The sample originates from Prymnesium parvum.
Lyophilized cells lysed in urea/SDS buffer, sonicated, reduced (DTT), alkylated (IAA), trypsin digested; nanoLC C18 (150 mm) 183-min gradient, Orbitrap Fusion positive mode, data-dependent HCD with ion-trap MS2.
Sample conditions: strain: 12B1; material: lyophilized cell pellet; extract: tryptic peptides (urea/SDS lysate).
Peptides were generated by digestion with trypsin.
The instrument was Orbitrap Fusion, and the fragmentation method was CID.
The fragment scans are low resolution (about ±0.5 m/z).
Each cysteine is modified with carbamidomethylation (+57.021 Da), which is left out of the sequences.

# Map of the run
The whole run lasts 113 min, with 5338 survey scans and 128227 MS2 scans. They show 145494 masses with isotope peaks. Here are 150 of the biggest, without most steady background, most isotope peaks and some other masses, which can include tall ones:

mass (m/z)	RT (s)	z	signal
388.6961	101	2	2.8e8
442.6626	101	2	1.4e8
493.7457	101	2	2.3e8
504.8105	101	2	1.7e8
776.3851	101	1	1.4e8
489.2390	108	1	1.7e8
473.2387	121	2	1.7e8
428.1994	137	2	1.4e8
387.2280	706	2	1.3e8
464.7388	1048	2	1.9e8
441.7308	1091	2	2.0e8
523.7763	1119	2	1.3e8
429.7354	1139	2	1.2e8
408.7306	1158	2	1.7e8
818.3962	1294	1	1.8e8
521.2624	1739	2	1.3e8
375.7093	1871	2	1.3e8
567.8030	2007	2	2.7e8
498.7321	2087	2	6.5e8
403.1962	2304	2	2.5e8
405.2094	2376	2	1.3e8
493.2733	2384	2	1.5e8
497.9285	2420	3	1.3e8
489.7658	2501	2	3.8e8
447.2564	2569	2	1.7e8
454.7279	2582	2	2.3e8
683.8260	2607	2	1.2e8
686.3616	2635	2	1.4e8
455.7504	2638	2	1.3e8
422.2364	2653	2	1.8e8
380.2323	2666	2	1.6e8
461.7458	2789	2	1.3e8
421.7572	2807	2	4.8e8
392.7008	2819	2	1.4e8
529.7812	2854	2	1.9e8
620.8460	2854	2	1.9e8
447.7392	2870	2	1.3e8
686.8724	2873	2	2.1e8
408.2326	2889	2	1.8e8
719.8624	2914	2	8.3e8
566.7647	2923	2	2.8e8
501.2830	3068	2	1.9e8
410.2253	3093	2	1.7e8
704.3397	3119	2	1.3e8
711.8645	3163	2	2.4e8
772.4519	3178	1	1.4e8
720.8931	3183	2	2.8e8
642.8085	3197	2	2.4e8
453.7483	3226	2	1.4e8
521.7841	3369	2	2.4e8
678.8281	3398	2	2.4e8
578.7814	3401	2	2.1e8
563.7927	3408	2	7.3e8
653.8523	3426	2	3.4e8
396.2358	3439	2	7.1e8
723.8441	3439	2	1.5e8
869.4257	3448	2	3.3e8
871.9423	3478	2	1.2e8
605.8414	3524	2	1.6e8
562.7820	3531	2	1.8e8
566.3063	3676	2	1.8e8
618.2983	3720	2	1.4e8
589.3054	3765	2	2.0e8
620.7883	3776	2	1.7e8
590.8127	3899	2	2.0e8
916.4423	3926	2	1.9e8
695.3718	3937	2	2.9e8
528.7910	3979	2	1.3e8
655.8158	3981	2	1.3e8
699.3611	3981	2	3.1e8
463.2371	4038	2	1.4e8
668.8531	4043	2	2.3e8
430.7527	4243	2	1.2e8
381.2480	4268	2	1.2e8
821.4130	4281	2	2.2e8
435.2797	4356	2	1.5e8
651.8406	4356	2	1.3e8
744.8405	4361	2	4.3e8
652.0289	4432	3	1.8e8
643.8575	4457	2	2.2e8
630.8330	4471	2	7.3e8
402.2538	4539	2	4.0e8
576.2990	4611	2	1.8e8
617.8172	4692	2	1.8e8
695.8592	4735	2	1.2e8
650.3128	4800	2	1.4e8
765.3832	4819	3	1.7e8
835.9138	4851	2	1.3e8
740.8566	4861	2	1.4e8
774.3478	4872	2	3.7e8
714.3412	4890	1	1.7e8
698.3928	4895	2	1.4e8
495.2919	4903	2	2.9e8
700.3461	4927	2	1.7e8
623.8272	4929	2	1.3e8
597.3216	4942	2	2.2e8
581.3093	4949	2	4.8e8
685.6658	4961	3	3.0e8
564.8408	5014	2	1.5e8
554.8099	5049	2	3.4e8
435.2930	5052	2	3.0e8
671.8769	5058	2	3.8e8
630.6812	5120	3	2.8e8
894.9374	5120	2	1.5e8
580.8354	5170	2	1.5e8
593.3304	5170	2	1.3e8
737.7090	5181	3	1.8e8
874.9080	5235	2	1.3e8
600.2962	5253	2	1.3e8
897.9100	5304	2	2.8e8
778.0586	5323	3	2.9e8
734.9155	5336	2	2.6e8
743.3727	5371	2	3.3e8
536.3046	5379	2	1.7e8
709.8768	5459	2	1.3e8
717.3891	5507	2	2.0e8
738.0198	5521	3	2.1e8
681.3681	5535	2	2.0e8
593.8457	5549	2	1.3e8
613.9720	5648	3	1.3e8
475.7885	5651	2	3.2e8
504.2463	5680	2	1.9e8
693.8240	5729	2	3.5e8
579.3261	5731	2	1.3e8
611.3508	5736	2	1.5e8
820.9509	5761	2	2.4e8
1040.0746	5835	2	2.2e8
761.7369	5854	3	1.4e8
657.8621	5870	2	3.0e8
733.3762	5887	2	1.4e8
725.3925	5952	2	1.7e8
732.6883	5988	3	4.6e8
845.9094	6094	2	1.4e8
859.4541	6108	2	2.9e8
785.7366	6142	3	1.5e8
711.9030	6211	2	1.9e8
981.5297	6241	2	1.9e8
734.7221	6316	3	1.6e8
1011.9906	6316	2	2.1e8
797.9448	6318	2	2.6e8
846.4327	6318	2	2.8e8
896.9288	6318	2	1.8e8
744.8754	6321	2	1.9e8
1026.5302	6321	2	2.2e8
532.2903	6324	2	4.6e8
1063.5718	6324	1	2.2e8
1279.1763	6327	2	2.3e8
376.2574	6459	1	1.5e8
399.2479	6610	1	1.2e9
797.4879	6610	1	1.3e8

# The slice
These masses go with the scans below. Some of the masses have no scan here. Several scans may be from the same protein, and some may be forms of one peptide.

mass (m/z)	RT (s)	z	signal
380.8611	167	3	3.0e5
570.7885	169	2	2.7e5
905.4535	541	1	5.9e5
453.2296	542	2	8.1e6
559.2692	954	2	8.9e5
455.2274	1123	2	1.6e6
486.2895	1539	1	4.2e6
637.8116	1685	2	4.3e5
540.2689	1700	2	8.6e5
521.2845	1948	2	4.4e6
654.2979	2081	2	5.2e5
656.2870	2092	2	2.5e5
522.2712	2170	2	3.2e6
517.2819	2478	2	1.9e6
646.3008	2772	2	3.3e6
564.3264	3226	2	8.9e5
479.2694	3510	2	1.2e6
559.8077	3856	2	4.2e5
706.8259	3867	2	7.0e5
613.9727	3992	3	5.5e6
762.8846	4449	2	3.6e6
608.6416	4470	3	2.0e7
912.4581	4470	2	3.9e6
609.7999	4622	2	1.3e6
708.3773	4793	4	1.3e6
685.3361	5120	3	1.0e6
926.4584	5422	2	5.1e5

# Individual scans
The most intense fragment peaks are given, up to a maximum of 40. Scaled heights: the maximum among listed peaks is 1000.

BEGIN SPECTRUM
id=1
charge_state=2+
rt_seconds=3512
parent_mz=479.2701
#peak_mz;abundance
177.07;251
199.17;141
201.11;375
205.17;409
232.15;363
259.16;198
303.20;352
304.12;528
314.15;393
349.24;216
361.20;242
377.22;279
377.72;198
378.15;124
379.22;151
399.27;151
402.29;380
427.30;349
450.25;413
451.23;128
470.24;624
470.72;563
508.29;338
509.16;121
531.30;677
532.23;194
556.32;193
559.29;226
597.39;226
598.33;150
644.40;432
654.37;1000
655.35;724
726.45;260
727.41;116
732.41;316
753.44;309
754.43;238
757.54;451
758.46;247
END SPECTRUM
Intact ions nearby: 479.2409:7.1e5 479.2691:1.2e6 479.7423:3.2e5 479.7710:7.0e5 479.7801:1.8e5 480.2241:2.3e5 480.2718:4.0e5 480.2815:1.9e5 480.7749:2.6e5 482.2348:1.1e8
Best hit: AELLEVAGR - secure
Source protein: a variant or close relative of TIR domain-containing protein (AB1Y20_017111, A0AB34I822)
Matched peaks:
ion	m/z
y2+	232.15
y3+	303.20
y4+	402.29
y5+	531.30
y6+	644.40
y7+	757.54
y7++	379.22
b2+	201.11
b3+	314.15
b4+	427.30
b5+	556.32
b7+	726.45
a4+	399.27
precursor-H2O++	470.24
y5+ isotope	532.23
b7+ isotope	727.41
y7+ isotope	758.46

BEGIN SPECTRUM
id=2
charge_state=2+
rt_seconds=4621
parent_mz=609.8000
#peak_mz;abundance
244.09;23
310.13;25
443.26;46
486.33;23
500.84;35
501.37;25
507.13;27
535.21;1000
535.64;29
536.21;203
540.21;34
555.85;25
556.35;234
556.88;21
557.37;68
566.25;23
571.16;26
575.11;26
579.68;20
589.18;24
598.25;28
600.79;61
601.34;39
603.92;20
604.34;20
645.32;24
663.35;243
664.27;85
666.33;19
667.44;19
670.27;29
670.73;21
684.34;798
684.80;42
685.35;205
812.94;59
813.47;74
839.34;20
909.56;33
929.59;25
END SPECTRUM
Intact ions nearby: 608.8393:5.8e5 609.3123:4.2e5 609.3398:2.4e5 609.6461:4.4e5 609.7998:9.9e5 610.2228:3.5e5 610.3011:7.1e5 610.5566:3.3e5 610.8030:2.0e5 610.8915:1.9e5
Best hit: IDDVIQPGAYQ - probable
Source protein: T-complex protein 1 subunit epsilon (AB1Y20_000202, A0AB34K7T6)
Matched peaks:
ion	m/z
y2+	310.13
y5+	535.21
y6+	663.35
b4+	443.26
b5+	556.35
b6+	684.34
b9+	909.56
y6-H2O+	645.32
b6-H2O+	666.33
y6+ isotope	664.27

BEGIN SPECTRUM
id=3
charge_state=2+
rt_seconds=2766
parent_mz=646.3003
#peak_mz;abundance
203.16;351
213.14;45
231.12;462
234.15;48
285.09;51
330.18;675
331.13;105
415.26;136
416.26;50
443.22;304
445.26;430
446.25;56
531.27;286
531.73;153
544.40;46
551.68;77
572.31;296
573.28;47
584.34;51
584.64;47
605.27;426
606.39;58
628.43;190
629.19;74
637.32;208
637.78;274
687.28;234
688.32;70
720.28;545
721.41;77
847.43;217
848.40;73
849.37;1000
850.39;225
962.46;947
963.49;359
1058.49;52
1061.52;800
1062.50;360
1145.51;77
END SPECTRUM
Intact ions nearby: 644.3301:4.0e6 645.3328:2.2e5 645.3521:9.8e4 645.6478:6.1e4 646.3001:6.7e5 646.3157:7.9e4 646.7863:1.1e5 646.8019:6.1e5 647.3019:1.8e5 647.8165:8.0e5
Best hit: MVVIEDCPNSK - secure
Source protein: T-complex protein 1 subunit epsilon (AB1Y20_000202, A0AB34K7T6)
Matched peaks:
ion	m/z
y2+	234.15
y4+	445.26
y5+	605.27
y6+	720.28
y7+	849.37
y8+	962.46
y9+	1061.52
y9++	531.27
b2+	231.12
b3+	330.18
b4+	443.22
b5+	572.31
b6+	687.28
b7+	847.43
b9+	1058.49
b10+	1145.51
b2-H2O+	213.14
a2+	203.16
a4+	415.26
a5+	544.40
precursor-H2O++	637.32
y4+ isotope	446.25
b5+ isotope	573.28
y5+ isotope	606.39
b6+ isotope	688.32
y6+ isotope	721.41
b7+ isotope	848.40
y7+ isotope	850.39
y8+ isotope	963.49
y9+ isotope	1062.50

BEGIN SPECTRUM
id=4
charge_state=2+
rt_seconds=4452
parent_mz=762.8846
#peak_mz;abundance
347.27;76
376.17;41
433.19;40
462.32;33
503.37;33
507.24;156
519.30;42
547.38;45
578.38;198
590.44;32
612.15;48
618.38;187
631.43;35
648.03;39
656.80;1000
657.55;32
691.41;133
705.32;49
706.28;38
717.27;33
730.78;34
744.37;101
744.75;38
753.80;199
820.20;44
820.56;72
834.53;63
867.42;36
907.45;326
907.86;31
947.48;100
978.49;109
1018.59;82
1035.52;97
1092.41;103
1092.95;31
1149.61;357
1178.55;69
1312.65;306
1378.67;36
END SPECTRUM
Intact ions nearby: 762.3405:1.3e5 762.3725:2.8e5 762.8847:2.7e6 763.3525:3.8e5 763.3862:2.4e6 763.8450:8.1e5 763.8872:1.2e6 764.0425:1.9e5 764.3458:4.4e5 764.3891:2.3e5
Best hit: IVYGGGASEIACSIK - secure
Source protein: T-complex protein 1 subunit epsilon (AB1Y20_000202, A0AB34K7T6)
Matched peaks:
ion	m/z
y3+	347.27
y4+	507.24
y5+	578.38
y6+	691.41
y7+	820.56
y8+	907.45
y9+	978.49
y10+	1035.52
y11+	1092.41
y12+	1149.61
y13+	1312.65
y13++	656.80
b3+	376.17
b4+	433.19
b6+	547.38
b7+	618.38
b8+	705.32
b9+	834.53
b10+	947.48
b11+	1018.59
b12+	1178.55
b14+	1378.67
a5+	462.32
a6+	519.30
a7+	590.44
precursor-H2O++	753.80

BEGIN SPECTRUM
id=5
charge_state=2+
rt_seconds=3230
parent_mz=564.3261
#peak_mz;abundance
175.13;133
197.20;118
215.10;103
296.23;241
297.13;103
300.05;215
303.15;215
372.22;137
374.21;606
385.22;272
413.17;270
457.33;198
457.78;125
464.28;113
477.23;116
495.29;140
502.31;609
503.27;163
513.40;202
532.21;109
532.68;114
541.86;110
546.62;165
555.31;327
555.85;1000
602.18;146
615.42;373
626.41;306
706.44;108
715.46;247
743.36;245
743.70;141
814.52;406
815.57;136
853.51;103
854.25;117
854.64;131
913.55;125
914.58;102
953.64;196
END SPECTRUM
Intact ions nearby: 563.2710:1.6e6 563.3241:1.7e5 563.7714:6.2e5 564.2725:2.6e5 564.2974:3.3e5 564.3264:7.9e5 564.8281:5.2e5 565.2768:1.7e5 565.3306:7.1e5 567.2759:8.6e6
Best hit: LTVAQLQAQR - secure
Source protein: RRM domain-containing protein (AB1Y20_003890, A0AB34J5Z4)
Matched peaks:
ion	m/z
y1+	175.13
y2+	303.15
y3+	374.21
y4+	502.31
y5+	615.42
y6+	743.36
y6++	372.22
y7+	814.52
y8+	913.55
y8++	457.33
b2+	215.10
b4+	385.22
b5+	513.40
b6+	626.41
b9+	953.64
b2-H2O+	197.20
b3-H2O+	296.23
b5-H2O+	495.29
precursor-H2O++	555.31
y4+ isotope	503.27
y7+ isotope	815.57

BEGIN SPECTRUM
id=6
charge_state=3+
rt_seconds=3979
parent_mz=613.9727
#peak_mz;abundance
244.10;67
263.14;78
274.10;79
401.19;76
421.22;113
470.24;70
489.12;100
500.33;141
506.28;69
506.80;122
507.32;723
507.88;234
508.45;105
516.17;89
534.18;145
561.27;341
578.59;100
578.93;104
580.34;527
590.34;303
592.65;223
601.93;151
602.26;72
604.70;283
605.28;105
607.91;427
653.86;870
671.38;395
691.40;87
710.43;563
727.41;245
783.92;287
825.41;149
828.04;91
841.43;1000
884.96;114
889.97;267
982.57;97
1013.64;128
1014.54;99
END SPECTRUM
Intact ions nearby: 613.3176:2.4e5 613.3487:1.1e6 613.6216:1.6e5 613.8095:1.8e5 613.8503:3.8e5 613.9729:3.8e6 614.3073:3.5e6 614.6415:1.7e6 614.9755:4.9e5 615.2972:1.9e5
Best hit: ASDM[Oxidation]LFGSSEKPSVQLK - secure
Source protein: Uncharacterized protein (AB1Y20_018840, A0AB34JQK4)
Matched peaks:
ion	m/z
y4++	244.10
y6+	671.38
y11++	580.34
y12++	653.86
y13++	710.43
y14++	783.92
y15++	841.43
y15+++	561.27
y16++	884.96
y16+++	590.34
b3+	274.10
b4+	421.22
b5+	534.18
b8+	825.41
y4-NH3+	470.24
b5-H2O+	516.17
a5+	506.28
precursor-H2O+++	607.91

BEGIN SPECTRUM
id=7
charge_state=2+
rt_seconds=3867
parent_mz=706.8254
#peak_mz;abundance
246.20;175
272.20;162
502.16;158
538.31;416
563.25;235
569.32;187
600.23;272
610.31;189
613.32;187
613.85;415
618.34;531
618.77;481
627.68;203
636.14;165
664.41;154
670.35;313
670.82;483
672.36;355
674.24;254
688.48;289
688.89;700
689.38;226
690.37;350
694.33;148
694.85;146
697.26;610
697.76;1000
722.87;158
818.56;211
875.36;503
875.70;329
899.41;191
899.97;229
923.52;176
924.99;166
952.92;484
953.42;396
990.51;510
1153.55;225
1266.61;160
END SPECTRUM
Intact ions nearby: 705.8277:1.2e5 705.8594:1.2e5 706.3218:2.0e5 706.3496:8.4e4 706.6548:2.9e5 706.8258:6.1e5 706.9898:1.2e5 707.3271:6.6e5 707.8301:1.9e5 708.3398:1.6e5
Best hit: ASTYDGLSNELDK - secure
Source protein: TIR domain-containing protein (AB1Y20_017111, A0AB34I822)
Matched peaks:
ion	m/z
y5+	618.34
y7+	818.56
y8+	875.36
y9+	990.51
y10+	1153.55
b5+	538.31
b12+	1266.61
y5-H2O+	600.23
y6-NH3+	688.48
b7-H2O+	690.37
precursor-H2O++	697.76

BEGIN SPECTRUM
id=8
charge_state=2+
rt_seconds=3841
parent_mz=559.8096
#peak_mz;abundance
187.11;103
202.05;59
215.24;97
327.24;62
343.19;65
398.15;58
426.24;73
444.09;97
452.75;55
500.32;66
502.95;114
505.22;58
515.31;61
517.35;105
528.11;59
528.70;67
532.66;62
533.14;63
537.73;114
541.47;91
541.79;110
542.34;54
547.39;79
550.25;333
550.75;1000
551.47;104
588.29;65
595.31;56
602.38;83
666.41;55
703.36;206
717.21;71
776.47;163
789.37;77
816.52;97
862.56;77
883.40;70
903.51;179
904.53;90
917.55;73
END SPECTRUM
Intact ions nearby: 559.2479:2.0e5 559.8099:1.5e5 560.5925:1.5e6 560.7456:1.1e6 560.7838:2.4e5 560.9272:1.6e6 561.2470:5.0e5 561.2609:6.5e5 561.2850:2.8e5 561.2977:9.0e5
Best hit: NSTLTSLNLR - secure
Source protein: a variant or close relative of TIR domain-containing protein (AB1Y20_017111, A0AB34I822)
Matched peaks:
ion	m/z
y4+	515.31
y5+	602.38
y6+	703.36
y7+	816.52
y8+	917.55
y9++	502.95
b2+	202.05
b5+	517.35
b4-H2O+	398.15
b5-NH3+	500.32
precursor-H2O++	550.75

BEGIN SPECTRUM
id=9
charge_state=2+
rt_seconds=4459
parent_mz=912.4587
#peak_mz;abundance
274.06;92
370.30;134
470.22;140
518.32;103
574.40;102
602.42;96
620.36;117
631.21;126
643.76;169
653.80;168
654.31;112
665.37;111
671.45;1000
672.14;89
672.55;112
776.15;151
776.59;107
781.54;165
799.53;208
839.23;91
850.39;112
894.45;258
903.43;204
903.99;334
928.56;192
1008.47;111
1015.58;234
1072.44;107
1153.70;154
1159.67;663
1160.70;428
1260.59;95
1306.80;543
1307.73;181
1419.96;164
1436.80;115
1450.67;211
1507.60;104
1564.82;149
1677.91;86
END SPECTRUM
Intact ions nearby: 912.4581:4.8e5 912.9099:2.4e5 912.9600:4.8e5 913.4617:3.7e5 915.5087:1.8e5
Compared with scan 6, this peptide measures about 15.99 Da lighter. Shared peaks include scan 6's b3+, y6+ and y12++. Shifted by that mass, divided by the ion's charge: that scan's b5+ to 518.32, y14++ to 776.15.
Best hit: ASDMLFGSSEKPSVQLK - secure
Source protein: Uncharacterized protein (AB1Y20_018840, A0AB34JQK4)
Matched peaks:
ion	m/z
y5+	574.40
y6+	671.45
y7+	799.53
y8+	928.56
y9+	1015.58
y11+	1159.67
y12+	1306.80
y12++	653.80
y13+	1419.96
y14++	776.15
b3+	274.06
b5+	518.32
b6+	665.37
b11+	1153.70
b14+	1436.80
b15+	1564.82
b16+	1677.91
y3-H2O+	370.30
y7-H2O+	781.54
precursor-H2O++	903.43
y11+ isotope	1160.70
y12+ isotope	1307.73

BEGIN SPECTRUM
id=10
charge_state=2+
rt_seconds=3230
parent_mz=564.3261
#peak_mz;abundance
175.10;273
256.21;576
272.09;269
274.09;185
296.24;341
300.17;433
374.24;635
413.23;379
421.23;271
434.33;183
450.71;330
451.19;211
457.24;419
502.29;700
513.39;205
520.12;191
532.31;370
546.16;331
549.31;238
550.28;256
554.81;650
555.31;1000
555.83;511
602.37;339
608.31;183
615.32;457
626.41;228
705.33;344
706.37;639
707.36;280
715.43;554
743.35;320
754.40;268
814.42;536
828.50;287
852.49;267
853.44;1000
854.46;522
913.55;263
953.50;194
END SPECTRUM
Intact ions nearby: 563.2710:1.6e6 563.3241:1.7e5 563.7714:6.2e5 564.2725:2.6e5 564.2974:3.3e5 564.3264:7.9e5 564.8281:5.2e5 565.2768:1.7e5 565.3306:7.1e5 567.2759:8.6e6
The same precursor as scan 5 and at about the same time. Recurring here: that scan's y1+, y3+, y4+, y5+, y6+, y7+, y8+ and y8++.
Best hit: LTVAQLQAQR - secure
Source protein: RRM domain-containing protein (AB1Y20_003890, A0AB34J5Z4)
Matched peaks:
ion	m/z
y1+	175.10
y3+	374.24
y4+	502.29
y5+	615.32
y6+	743.35
y7+	814.42
y8+	913.55
y8++	457.24
b5+	513.39
b6+	626.41
b7+	754.40
b9+	953.50
b3-H2O+	296.24
b6-H2O+	608.31
precursor-H2O++	555.31

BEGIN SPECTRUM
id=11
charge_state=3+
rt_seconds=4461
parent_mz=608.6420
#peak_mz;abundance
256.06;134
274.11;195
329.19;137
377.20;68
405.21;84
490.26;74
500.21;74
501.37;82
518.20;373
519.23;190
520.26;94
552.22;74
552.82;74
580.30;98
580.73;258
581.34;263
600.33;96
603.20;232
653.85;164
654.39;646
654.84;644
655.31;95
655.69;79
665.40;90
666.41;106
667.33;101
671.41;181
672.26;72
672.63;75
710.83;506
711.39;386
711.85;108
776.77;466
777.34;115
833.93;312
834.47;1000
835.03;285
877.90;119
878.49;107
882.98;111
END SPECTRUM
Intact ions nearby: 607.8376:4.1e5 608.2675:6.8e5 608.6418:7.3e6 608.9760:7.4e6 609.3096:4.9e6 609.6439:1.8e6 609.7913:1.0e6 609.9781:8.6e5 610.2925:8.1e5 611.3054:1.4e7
Same neutral mass as scan 9, in a different charge state and at about the same time. The peaks in common include scan 9's b3+, b5+, b6+, y6+ and y12++.
Best hit: ASDMLFGSSEKPSVQLK - probable
Source protein: Uncharacterized protein (AB1Y20_018840, A0AB34JQK4)
Matched peaks:
ion	m/z
y6+	671.41
y10++	552.22
y11++	580.73
y12++	653.85
y13++	710.83
y15++	833.93
b3+	274.11
b5+	518.20
b6+	665.40
b3-H2O+	256.06
b5-H2O+	500.21
a4+	377.20
a5+	490.26
b4+ or b8++	405.21
y6+ isotope	672.26

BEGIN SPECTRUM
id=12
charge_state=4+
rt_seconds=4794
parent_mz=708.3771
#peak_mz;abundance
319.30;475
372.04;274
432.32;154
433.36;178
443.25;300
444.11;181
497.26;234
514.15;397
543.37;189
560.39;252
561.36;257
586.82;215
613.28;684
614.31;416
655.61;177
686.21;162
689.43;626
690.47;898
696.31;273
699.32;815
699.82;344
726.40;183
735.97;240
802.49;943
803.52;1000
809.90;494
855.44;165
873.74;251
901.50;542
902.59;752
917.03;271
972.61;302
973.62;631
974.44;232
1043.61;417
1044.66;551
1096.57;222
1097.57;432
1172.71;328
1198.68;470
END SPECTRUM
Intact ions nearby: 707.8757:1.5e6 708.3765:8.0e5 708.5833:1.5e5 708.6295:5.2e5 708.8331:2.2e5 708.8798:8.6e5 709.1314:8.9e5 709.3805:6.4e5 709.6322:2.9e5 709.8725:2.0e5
Best hit: unknown

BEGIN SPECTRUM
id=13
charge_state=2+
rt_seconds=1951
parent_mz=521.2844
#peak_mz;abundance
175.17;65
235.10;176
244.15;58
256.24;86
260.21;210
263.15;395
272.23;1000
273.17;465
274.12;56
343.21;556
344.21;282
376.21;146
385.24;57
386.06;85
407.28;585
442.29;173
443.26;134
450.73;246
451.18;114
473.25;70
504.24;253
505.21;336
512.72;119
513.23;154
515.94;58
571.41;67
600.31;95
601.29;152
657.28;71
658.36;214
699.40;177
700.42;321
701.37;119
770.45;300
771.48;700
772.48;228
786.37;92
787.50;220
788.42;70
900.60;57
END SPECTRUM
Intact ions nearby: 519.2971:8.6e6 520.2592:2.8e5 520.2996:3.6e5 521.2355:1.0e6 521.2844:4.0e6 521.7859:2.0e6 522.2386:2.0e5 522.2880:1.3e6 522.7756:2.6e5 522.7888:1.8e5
Best hit: AAIESQVAPR - secure
Source protein: Transmembrane protein 242 (AB1Y20_002569, A0AB34JBF5)
Matched peaks:
ion	m/z
y1+	175.17
y2+	272.23
y3+	343.21
y4+	442.29
y6+	657.28
y7+	786.37
b3+	256.24
b4+	385.24
b6+	600.31
b7+	699.40
b8+	770.45

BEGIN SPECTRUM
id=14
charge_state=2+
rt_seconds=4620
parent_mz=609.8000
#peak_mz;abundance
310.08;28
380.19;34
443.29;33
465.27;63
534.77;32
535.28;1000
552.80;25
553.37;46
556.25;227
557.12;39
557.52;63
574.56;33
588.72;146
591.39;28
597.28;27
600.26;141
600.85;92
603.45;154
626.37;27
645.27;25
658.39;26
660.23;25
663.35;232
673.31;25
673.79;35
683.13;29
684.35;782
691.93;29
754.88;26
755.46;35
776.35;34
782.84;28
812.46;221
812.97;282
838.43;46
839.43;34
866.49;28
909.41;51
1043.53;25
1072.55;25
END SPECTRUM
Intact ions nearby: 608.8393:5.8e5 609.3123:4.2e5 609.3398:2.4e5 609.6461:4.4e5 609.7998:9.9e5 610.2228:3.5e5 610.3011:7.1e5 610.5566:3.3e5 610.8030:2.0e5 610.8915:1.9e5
Same precursor as scan 2 and at about the same time. The peaks in common include scan 2's b4+, b5+, b6+, b9+, y2+, y5+ and y6+.
Best hit: IDDVIQPGAYQ - secure
Source protein: T-complex protein 1 subunit epsilon (AB1Y20_000202, A0AB34K7T6)
Matched peaks:
ion	m/z
y2+	310.08
y5+	535.28
y6+	663.35
y7+	776.35
b4+	443.29
b5+	556.25
b6+	684.35
b8+	838.43
b9+	909.41
b10+	1072.55
y6-H2O+	645.27
precursor-H2O++	600.85
b5+ isotope	557.12

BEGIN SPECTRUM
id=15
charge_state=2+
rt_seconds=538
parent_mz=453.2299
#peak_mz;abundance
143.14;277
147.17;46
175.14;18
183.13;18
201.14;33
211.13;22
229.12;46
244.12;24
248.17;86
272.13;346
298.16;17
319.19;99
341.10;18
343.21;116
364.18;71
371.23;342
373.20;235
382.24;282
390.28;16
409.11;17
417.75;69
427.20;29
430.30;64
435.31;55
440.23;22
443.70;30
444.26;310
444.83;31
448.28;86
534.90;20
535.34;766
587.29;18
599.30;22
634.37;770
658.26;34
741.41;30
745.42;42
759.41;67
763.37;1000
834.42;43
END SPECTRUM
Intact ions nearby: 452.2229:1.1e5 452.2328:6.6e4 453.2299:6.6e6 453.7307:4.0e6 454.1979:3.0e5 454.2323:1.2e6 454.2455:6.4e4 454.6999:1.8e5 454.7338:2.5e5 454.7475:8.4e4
Best hit: AAEVSEATK - secure
Source protein: Uncharacterized protein (AB1Y20_018840, A0AB34JQK4)
Matched peaks:
ion	m/z
y1+	147.17
y2+	248.17
y3+	319.19
y4+	448.28
y5+	535.34
y6+	634.37
y7+	763.37
y7++	382.24
y8+	834.42
y8++	417.75
b2+	143.14
b3+	272.13
b4+	371.23
b6+	587.29
b7+	658.26
b8+	759.41
y7-H2O+	745.42
y7-H2O++	373.20
b5-H2O+	440.23
b8-H2O+	741.41
a3+	244.12
a4+	343.21
precursor-H2O++	444.26

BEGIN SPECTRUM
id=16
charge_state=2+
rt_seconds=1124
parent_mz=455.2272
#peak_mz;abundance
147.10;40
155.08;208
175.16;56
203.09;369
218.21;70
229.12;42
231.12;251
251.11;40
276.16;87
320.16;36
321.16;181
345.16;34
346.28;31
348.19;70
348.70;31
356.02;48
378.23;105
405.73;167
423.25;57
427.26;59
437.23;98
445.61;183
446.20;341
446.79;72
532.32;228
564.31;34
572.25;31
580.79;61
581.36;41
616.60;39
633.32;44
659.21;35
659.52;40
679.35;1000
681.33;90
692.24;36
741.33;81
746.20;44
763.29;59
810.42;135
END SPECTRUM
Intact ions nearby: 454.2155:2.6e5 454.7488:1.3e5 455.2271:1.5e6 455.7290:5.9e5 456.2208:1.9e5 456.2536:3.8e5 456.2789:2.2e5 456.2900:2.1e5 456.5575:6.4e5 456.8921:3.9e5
Best hit: VMM[Oxidation]SNIAK - secure
Source protein: Uncharacterized protein (AB1Y20_018840, A0AB34JQK4)
Matched peaks:
ion	m/z
y1+	147.10
y2+	218.21
y5+	532.32
y6+	679.35
y7+	810.42
y7++	405.73
b2+	231.12
b3+	378.23
b6+	692.24
b7+	763.29
y4-H2O+	427.26
a2+	203.09
a4+	437.23
precursor-H2O++	446.20

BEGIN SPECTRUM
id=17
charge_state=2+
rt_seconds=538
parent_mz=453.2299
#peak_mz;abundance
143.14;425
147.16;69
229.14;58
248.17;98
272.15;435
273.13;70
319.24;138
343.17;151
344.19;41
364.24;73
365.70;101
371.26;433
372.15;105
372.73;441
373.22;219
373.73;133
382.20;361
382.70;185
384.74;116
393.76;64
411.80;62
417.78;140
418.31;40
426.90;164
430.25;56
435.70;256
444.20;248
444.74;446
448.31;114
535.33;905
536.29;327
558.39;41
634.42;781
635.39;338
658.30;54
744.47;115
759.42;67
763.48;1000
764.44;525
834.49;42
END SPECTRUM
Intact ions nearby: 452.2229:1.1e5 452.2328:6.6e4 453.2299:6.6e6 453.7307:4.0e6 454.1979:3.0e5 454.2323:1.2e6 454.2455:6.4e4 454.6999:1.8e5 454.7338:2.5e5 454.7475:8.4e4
Same precursor as scan 15 and at about the same time. Recurring here: that scan's y3+, y4+, y5+, y6+, y7+, y7++, y8+ and y8++.
Best hit: AAEVSEATK - secure
Source protein: Uncharacterized protein (AB1Y20_018840, A0AB34JQK4)
Matched peaks:
ion	m/z
y1+	147.16
y2+	248.17
y3+	319.24
y4+	448.31
y5+	535.33
y6+	634.42
y7+	763.48
y7++	382.20
y8+	834.49
y8++	417.78
b2+	143.14
b3+	272.15
b4+	371.26
b7+	658.30
b8+	759.42
y7-H2O++	373.22
precursor-H2O++	444.20
b4+ isotope	372.15
y5+ isotope	536.29
y6+ isotope	635.39
y7+ isotope	764.44

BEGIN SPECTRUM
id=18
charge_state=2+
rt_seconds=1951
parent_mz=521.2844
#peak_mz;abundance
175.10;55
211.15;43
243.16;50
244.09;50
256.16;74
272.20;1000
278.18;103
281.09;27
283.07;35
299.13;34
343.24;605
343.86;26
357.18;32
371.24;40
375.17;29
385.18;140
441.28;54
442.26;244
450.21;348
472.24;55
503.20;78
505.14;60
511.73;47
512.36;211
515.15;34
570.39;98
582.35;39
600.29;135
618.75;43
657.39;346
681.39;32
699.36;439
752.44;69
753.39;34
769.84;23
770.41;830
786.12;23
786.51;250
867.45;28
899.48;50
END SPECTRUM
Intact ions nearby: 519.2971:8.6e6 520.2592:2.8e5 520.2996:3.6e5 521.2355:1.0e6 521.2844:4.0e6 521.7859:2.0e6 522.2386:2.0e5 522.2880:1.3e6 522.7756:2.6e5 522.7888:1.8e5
Same precursor as scan 13 and at about the same time. The peaks in common include scan 13's b7+, b8+, y1+, y2+, y3+, y4+, y6+ and y7+.
Best hit: AAIESQVAPR - secure
Source protein: Transmembrane protein 242 (AB1Y20_002569, A0AB34JBF5)
Matched peaks:
ion	m/z
y1+	175.10
y2+	272.20
y3+	343.24
y4+	442.26
y5+	570.39
y6+	657.39
y7+	786.51
y8+	899.48
y8++	450.21
b3+	256.16
b4+	385.18
b5+	472.24
b6+	600.29
b7+	699.36
b8+	770.41
b9+	867.45
b6-H2O+	582.35
b7-H2O+	681.39
b8-H2O+	752.44
a4+	357.18
precursor-H2O++	512.36

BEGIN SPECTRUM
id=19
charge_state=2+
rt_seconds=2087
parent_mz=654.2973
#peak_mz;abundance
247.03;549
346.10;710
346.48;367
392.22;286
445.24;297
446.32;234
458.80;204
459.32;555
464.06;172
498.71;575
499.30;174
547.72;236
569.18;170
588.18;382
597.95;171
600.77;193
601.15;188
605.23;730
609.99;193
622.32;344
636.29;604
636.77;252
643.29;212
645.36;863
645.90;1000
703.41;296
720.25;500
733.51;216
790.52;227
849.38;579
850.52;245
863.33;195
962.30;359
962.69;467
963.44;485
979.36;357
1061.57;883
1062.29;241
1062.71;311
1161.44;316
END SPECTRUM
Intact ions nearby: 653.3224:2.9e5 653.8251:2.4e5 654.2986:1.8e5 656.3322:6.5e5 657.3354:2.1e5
Compared with scan 3, this peptide measures about 15.99 Da heavier. Shared peaks include scan 3's y4+, y5+, y6+, y7+, y8+ and y9+. Shifted by that mass: that scan's b2+ to 247.03, b3+ to 346.10, b4+ to 459.32, b5+ to 588.18, b6+ to 703.41.
Best hit: M[Oxidation]VVIEDCPNSK - secure
Source protein: T-complex protein 1 subunit epsilon (AB1Y20_000202, A0AB34K7T6)
Matched peaks:
ion	m/z
y4+	445.24
y5+	605.23
y6+	720.25
y7+	849.38
y8+	962.69
y9+	1061.57
b2+	247.03
b3+	346.10
b4+	459.32
b5+	588.18
b6+	703.41
b7+	863.33
b10+	1161.44
precursor-H2O++	645.36
y7+ isotope	850.52

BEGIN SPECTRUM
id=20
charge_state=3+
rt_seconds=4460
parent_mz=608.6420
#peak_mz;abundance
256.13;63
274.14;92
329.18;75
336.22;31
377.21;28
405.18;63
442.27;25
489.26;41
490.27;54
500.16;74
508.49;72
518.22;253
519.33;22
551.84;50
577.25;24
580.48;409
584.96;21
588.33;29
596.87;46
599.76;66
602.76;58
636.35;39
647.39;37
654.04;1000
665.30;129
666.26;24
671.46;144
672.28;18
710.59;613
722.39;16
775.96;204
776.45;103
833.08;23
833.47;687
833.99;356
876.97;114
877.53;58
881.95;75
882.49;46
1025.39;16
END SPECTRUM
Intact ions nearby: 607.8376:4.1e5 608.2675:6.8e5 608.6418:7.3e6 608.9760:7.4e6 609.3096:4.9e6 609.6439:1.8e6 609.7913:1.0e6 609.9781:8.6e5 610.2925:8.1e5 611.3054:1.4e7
The same precursor as scan 11 and at about the same time. Shared peaks include that scan's b5+, b6+, y6+, y10++, y11++, y12++, y13++ and y15++.
Best hit: ASDMLFGSSEKPSVQLK - secure
Source protein: Uncharacterized protein (AB1Y20_018840, A0AB34JQK4)
Matched peaks:
ion	m/z
y6+	671.46
y6++	336.22
y9++	508.49
y10++	551.84
y11++	580.48
y12++	654.04
y13++	710.59
y14++	775.96
y15++	833.47
y16++	876.97
b3+	274.14
b4+	405.18
b5+	518.22
b6+	665.30
b7+	722.39
b10+	1025.39
b11++	577.25
b3-H2O+	256.13
b6-H2O+	647.39
a4+	377.21
a5+	490.27
b5+ isotope	519.33
b6+ isotope	666.26
y6+ isotope	672.28

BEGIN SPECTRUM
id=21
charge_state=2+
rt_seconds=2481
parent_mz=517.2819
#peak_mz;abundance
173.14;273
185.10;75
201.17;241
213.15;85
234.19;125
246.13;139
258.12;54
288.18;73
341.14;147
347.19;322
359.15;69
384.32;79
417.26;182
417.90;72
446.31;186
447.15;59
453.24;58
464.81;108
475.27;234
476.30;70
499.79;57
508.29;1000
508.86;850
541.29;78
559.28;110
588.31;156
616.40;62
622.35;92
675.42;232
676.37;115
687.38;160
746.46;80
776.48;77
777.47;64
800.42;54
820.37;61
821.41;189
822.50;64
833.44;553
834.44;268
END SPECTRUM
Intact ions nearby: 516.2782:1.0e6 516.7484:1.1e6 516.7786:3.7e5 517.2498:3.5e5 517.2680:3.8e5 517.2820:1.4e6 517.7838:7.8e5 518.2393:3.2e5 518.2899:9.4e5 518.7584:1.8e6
Best hit: SLSASLQTAR - secure
Source protein: Transmembrane protein 242 (AB1Y20_002569, A0AB34JBF5)
Matched peaks:
ion	m/z
y2+	246.13
y3+	347.19
y4+	475.27
y5+	588.31
y6+	675.42
y7+	746.46
y8+	833.44
y8++	417.26
b2+	201.17
b3+	288.18
b4+	359.15
b5+	446.31
b6+	559.28
b7+	687.38
y9-H2O++	464.81
b4-H2O+	341.14
b6-H2O+	541.29
a2+	173.14
precursor-H2O++	508.29
b5+ isotope	447.15
y4+ isotope	476.30
y6+ isotope	676.37
y8+ isotope	834.44

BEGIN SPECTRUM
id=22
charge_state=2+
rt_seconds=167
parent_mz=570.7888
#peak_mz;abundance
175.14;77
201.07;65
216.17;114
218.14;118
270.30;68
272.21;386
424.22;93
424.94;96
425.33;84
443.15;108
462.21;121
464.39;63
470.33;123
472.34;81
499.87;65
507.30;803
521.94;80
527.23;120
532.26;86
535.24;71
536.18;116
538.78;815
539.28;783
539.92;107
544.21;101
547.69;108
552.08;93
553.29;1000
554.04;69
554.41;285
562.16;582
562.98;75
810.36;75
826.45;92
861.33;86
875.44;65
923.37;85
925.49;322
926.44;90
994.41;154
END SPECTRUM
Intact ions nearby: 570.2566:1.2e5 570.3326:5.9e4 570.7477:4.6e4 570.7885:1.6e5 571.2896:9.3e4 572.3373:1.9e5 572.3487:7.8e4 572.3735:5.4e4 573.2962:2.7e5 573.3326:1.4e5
Against scan 16, this peptide measures about 231.12 Da heavier. Recurring here: scan 16's y2+ and y5+. Moved by the same mass: that scan's b2+ to 462.21 (b4+ here), b6+ to 923.37 (b8+ here), b7+ to 994.41 (b9+ here).
Best hit: SKVM[Oxidation]M[Oxidation]SNIAK - secure
Source protein: Uncharacterized protein (AB1Y20_018840, A0AB34JQK4)
Matched peaks:
ion	m/z
y2+	218.14
y5+	532.26
y7+	826.45
y8+	925.49
y9++	527.23
b2+	216.17
b4+	462.21
b7+	810.36
b8+	923.37
b9+	994.41
y2-NH3+	201.07
precursor-H2O++	562.16
y8+ isotope	926.44

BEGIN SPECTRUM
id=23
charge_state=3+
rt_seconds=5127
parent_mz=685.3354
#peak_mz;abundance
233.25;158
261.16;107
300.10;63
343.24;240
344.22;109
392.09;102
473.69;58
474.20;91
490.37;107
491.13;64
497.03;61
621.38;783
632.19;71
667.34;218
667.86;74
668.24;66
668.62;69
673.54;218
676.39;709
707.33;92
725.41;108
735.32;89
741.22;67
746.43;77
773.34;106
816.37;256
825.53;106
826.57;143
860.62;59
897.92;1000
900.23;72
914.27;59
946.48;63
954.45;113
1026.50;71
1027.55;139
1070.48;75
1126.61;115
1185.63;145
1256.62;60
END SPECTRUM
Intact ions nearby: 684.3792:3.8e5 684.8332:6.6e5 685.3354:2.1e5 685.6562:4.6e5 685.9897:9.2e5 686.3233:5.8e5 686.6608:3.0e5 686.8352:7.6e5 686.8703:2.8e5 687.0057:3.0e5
Best hit: NSTLTSLYLGGNQLGDESGK - uncertain
Source protein: a variant or close relative of TIR domain-containing protein (AB1Y20_017111, A0AB34I822), if the peptide is right
Matched peaks:
ion	m/z
y9++	474.20
b19++	954.45
y8-NH3+	816.37

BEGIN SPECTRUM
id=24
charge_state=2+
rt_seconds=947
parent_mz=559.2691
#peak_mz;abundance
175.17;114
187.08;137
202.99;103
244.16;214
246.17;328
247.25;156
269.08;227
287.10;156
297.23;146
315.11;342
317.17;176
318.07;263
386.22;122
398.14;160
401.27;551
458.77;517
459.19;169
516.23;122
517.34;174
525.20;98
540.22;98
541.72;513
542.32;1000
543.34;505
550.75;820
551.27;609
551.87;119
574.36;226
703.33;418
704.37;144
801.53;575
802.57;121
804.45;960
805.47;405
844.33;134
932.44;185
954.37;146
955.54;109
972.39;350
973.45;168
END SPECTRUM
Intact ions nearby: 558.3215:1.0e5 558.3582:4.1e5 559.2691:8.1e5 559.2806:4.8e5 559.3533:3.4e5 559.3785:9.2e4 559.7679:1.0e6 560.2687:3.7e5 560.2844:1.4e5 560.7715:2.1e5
Best hit: no confident match

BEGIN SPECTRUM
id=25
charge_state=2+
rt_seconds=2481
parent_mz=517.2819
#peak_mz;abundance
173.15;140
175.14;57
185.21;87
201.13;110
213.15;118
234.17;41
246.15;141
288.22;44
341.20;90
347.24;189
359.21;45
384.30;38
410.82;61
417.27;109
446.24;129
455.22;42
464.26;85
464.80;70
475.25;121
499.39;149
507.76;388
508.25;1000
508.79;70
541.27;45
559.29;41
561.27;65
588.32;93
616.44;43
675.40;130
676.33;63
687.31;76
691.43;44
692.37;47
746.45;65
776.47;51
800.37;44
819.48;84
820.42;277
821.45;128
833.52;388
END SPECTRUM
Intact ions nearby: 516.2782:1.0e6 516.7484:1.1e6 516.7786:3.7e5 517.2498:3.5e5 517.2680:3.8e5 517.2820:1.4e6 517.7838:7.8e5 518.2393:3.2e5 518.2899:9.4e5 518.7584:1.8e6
Same precursor as scan 21 and at about the same time. Recurring here: scan 21's y2+, y3+, y4+, y5+, y6+, y7+, y8+ and y8++.
Best hit: SLSASLQTAR - secure
Source protein: Transmembrane protein 242 (AB1Y20_002569, A0AB34JBF5)
Matched peaks:
ion	m/z
y1+	175.14
y2+	246.15
y3+	347.24
y4+	475.25
y5+	588.32
y6+	675.40
y7+	746.45
y8+	833.52
y8++	417.27
b2+	201.13
b3+	288.22
b4+	359.21
b5+	446.24
b6+	559.29
b7+	687.31
y9-H2O++	464.80
b4-H2O+	341.20
b6-H2O+	541.27
a2+	173.15
precursor-H2O++	508.25
y6+ isotope	676.33

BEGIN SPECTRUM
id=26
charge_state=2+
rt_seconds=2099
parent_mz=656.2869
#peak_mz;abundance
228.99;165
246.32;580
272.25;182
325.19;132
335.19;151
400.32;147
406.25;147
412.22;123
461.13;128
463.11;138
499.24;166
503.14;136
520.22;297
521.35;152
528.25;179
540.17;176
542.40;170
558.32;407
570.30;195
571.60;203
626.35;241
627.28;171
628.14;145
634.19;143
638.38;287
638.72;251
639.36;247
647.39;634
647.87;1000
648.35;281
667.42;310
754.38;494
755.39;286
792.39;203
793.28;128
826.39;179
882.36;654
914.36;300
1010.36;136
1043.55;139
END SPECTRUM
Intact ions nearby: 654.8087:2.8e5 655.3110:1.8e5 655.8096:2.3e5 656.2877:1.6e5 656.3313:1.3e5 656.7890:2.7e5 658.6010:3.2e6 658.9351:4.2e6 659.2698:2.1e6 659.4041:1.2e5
Best hit: no reliable match

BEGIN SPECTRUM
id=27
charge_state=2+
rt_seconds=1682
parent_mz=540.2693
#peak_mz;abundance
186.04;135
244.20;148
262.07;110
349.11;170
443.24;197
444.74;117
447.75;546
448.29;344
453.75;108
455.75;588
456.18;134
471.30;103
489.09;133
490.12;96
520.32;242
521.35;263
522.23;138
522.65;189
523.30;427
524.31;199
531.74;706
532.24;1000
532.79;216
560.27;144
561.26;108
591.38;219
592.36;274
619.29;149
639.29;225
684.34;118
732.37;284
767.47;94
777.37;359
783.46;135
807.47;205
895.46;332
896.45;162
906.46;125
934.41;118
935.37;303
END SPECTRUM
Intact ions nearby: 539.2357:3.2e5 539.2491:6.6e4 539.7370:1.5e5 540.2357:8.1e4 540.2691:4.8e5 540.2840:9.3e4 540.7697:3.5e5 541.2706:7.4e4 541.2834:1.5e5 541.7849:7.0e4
Best hit: not identified

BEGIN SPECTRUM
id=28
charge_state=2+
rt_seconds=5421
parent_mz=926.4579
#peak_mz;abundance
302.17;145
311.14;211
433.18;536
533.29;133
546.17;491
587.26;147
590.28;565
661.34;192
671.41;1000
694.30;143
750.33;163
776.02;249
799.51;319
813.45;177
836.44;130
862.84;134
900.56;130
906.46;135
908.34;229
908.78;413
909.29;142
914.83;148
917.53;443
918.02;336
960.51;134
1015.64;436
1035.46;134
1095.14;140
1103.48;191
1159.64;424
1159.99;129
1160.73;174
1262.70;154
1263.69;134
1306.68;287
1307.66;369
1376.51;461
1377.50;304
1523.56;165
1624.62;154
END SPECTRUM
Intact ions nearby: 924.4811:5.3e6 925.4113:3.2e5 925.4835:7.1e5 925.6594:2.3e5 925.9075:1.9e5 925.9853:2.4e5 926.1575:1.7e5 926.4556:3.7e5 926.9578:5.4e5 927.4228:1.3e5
Relative to scan 11, this peptide measures about 28.00 Da heavier. The peaks in common include scan 11's y6+. Moved by the same mass: that scan's b3+ to 302.17, b5+ to 546.17.
Best hit: [Formyl]-ASDMLFGSSEKPSVQLK - probable
Source protein: Uncharacterized protein (AB1Y20_018840, A0AB34JQK4)
Matched peaks:
ion	m/z
y6+	671.41
y7+	799.51
y9+	1015.64
y11+	1159.64
y12+	1306.68
y14++	776.02
b3+	302.17
b4+	433.18
b5+	546.17
b7+	750.33
b9-H2O+	906.46
b10-H2O+	1035.46
precursor-H2O++	917.53

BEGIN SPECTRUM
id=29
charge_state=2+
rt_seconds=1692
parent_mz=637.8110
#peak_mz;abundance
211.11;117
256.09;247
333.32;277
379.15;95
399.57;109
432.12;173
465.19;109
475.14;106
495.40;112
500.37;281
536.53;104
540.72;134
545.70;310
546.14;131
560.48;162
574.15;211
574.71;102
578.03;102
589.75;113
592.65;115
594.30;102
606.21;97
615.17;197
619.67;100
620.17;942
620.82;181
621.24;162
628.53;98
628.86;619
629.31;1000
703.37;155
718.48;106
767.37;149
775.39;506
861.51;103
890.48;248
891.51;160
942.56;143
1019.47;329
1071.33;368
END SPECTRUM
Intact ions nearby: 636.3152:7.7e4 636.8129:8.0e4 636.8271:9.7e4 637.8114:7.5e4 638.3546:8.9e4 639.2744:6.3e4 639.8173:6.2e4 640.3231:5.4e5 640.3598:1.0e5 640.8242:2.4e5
Best hit: ALAEDGGTQVEGK - secure
Source protein: Zinc finger C2HC5-type domain-containing protein (AB1Y20_008386, A0AB34IQ37)
Matched peaks:
ion	m/z
y3+	333.32
y4+	432.12
y5+	560.48
y7+	718.48
y8+	775.39
y9+	890.48
y10+	1019.47
y11++	545.70
b3+	256.09
b5+	500.37
b10+	942.56
b11+	1071.33
precursor-H2O++	629.31
y9+ isotope	891.51

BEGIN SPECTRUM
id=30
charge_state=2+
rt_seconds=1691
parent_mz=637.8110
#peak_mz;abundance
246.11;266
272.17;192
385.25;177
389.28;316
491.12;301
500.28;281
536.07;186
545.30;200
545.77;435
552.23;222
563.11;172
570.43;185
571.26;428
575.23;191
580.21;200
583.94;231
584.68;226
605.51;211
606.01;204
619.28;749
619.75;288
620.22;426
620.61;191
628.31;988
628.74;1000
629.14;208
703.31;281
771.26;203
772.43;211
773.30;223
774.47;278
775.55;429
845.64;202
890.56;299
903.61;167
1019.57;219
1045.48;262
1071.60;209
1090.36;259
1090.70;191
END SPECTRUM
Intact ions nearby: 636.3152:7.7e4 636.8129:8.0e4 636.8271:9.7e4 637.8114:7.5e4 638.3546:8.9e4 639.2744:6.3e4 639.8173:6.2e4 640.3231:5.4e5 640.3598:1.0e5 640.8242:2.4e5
The same precursor as scan 29 and at about the same time. The peaks in common include scan 29's b5+, b11+, y8+, y9+, y10+ and y11++.
Best hit: ALAEDGGTQVEGK - probable
Source protein: Zinc finger C2HC5-type domain-containing protein (AB1Y20_008386, A0AB34IQ37)
Matched peaks:
ion	m/z
y8+	775.55
y9+	890.56
y10+	1019.57
y11+	1090.70
y11++	545.77
b4+	385.25
b5+	500.28
b11+	1071.60
precursor-H2O++	628.74

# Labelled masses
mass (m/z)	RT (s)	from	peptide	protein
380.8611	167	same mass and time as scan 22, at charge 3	SKVM[Oxidation]M[Oxidation]SNIAK	Uncharacterized protein (A0AB34JQK4)
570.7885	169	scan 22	SKVM[Oxidation]M[Oxidation]SNIAK	Uncharacterized protein (A0AB34JQK4)
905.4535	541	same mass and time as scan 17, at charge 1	AAEVSEATK	Uncharacterized protein (A0AB34JQK4)
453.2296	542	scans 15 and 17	AAEVSEATK	Uncharacterized protein (A0AB34JQK4)
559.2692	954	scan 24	unknown	-
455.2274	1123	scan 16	VMM[Oxidation]SNIAK	Uncharacterized protein (A0AB34JQK4)
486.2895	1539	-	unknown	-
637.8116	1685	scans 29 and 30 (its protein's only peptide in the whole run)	ALAEDGGTQVEGK	Zinc finger C2HC5-type domain-containing protein (A0AB34IQ37) (rests on one peptide)
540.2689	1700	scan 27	unknown	-
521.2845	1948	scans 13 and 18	AAIESQVAPR	Transmembrane protein 242 (A0AB34JBF5)
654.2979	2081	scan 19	M[Oxidation]VVIEDCPNSK	T-complex protein 1 subunit epsilon (A0AB34K7T6)
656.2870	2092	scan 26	unknown	-
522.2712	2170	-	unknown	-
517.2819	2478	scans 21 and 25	SLSASLQTAR	Transmembrane protein 242 (A0AB34JBF5)
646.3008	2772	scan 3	MVVIEDCPNSK	T-complex protein 1 subunit epsilon (A0AB34K7T6)
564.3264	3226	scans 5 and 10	LTVAQLQAQR	RRM domain-containing protein (A0AB34J5Z4)
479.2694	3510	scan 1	AELLEVAGR	a variant or close relative of TIR domain-containing protein (A0AB34I822)
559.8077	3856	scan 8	NSTLTSLNLR	a variant or close relative of TIR domain-containing protein (A0AB34I822)
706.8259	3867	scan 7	ASTYDGLSNELDK	TIR domain-containing protein (A0AB34I822)
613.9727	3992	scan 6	ASDM[Oxidation]LFGSSEKPSVQLK	Uncharacterized protein (A0AB34JQK4)
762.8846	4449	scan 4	IVYGGGASEIACSIK	T-complex protein 1 subunit epsilon (A0AB34K7T6)
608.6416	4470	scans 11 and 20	ASDMLFGSSEKPSVQLK	Uncharacterized protein (A0AB34JQK4)
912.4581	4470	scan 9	ASDMLFGSSEKPSVQLK	Uncharacterized protein (A0AB34JQK4)
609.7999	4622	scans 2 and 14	IDDVIQPGAYQ	T-complex protein 1 subunit epsilon (A0AB34K7T6)
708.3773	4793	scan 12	unknown	-
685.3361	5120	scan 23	NSTLTSLYLGGNQLGDESGK (only a guess)	a variant or close relative of TIR domain-containing protein (A0AB34I822), if the peptide is right
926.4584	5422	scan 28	[Formyl]-ASDMLFGSSEKPSVQLK	Uncharacterized protein (A0AB34JQK4)

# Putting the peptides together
- Scans 1, 7 and 8: 3 peptides of TIR domain-containing protein (AB1Y20_017111, A0AB34I822) or of its close relatives. Scan 23 may belong here too.
- Scans 2, 3, 4, 14 and 19: 3 peptides of T-complex protein 1 subunit epsilon (AB1Y20_000202, A0AB34K7T6). These scans cover residues 365-375, 412-426 and 524-534 of its 534 residues.
- Scans 6, 9, 11, 15, 16, 17, 20, 22 and 28: 4 peptides of Uncharacterized protein (AB1Y20_018840, A0AB34JQK4). These scans cover residues 89-97, 103-119 and 121-130 of its 150 residues.
- Scans 13, 18, 21 and 25: 2 peptides of Transmembrane protein 242 (AB1Y20_002569, A0AB34JBF5). These scans cover residues 118-127 and 134-143 of its 190 residues.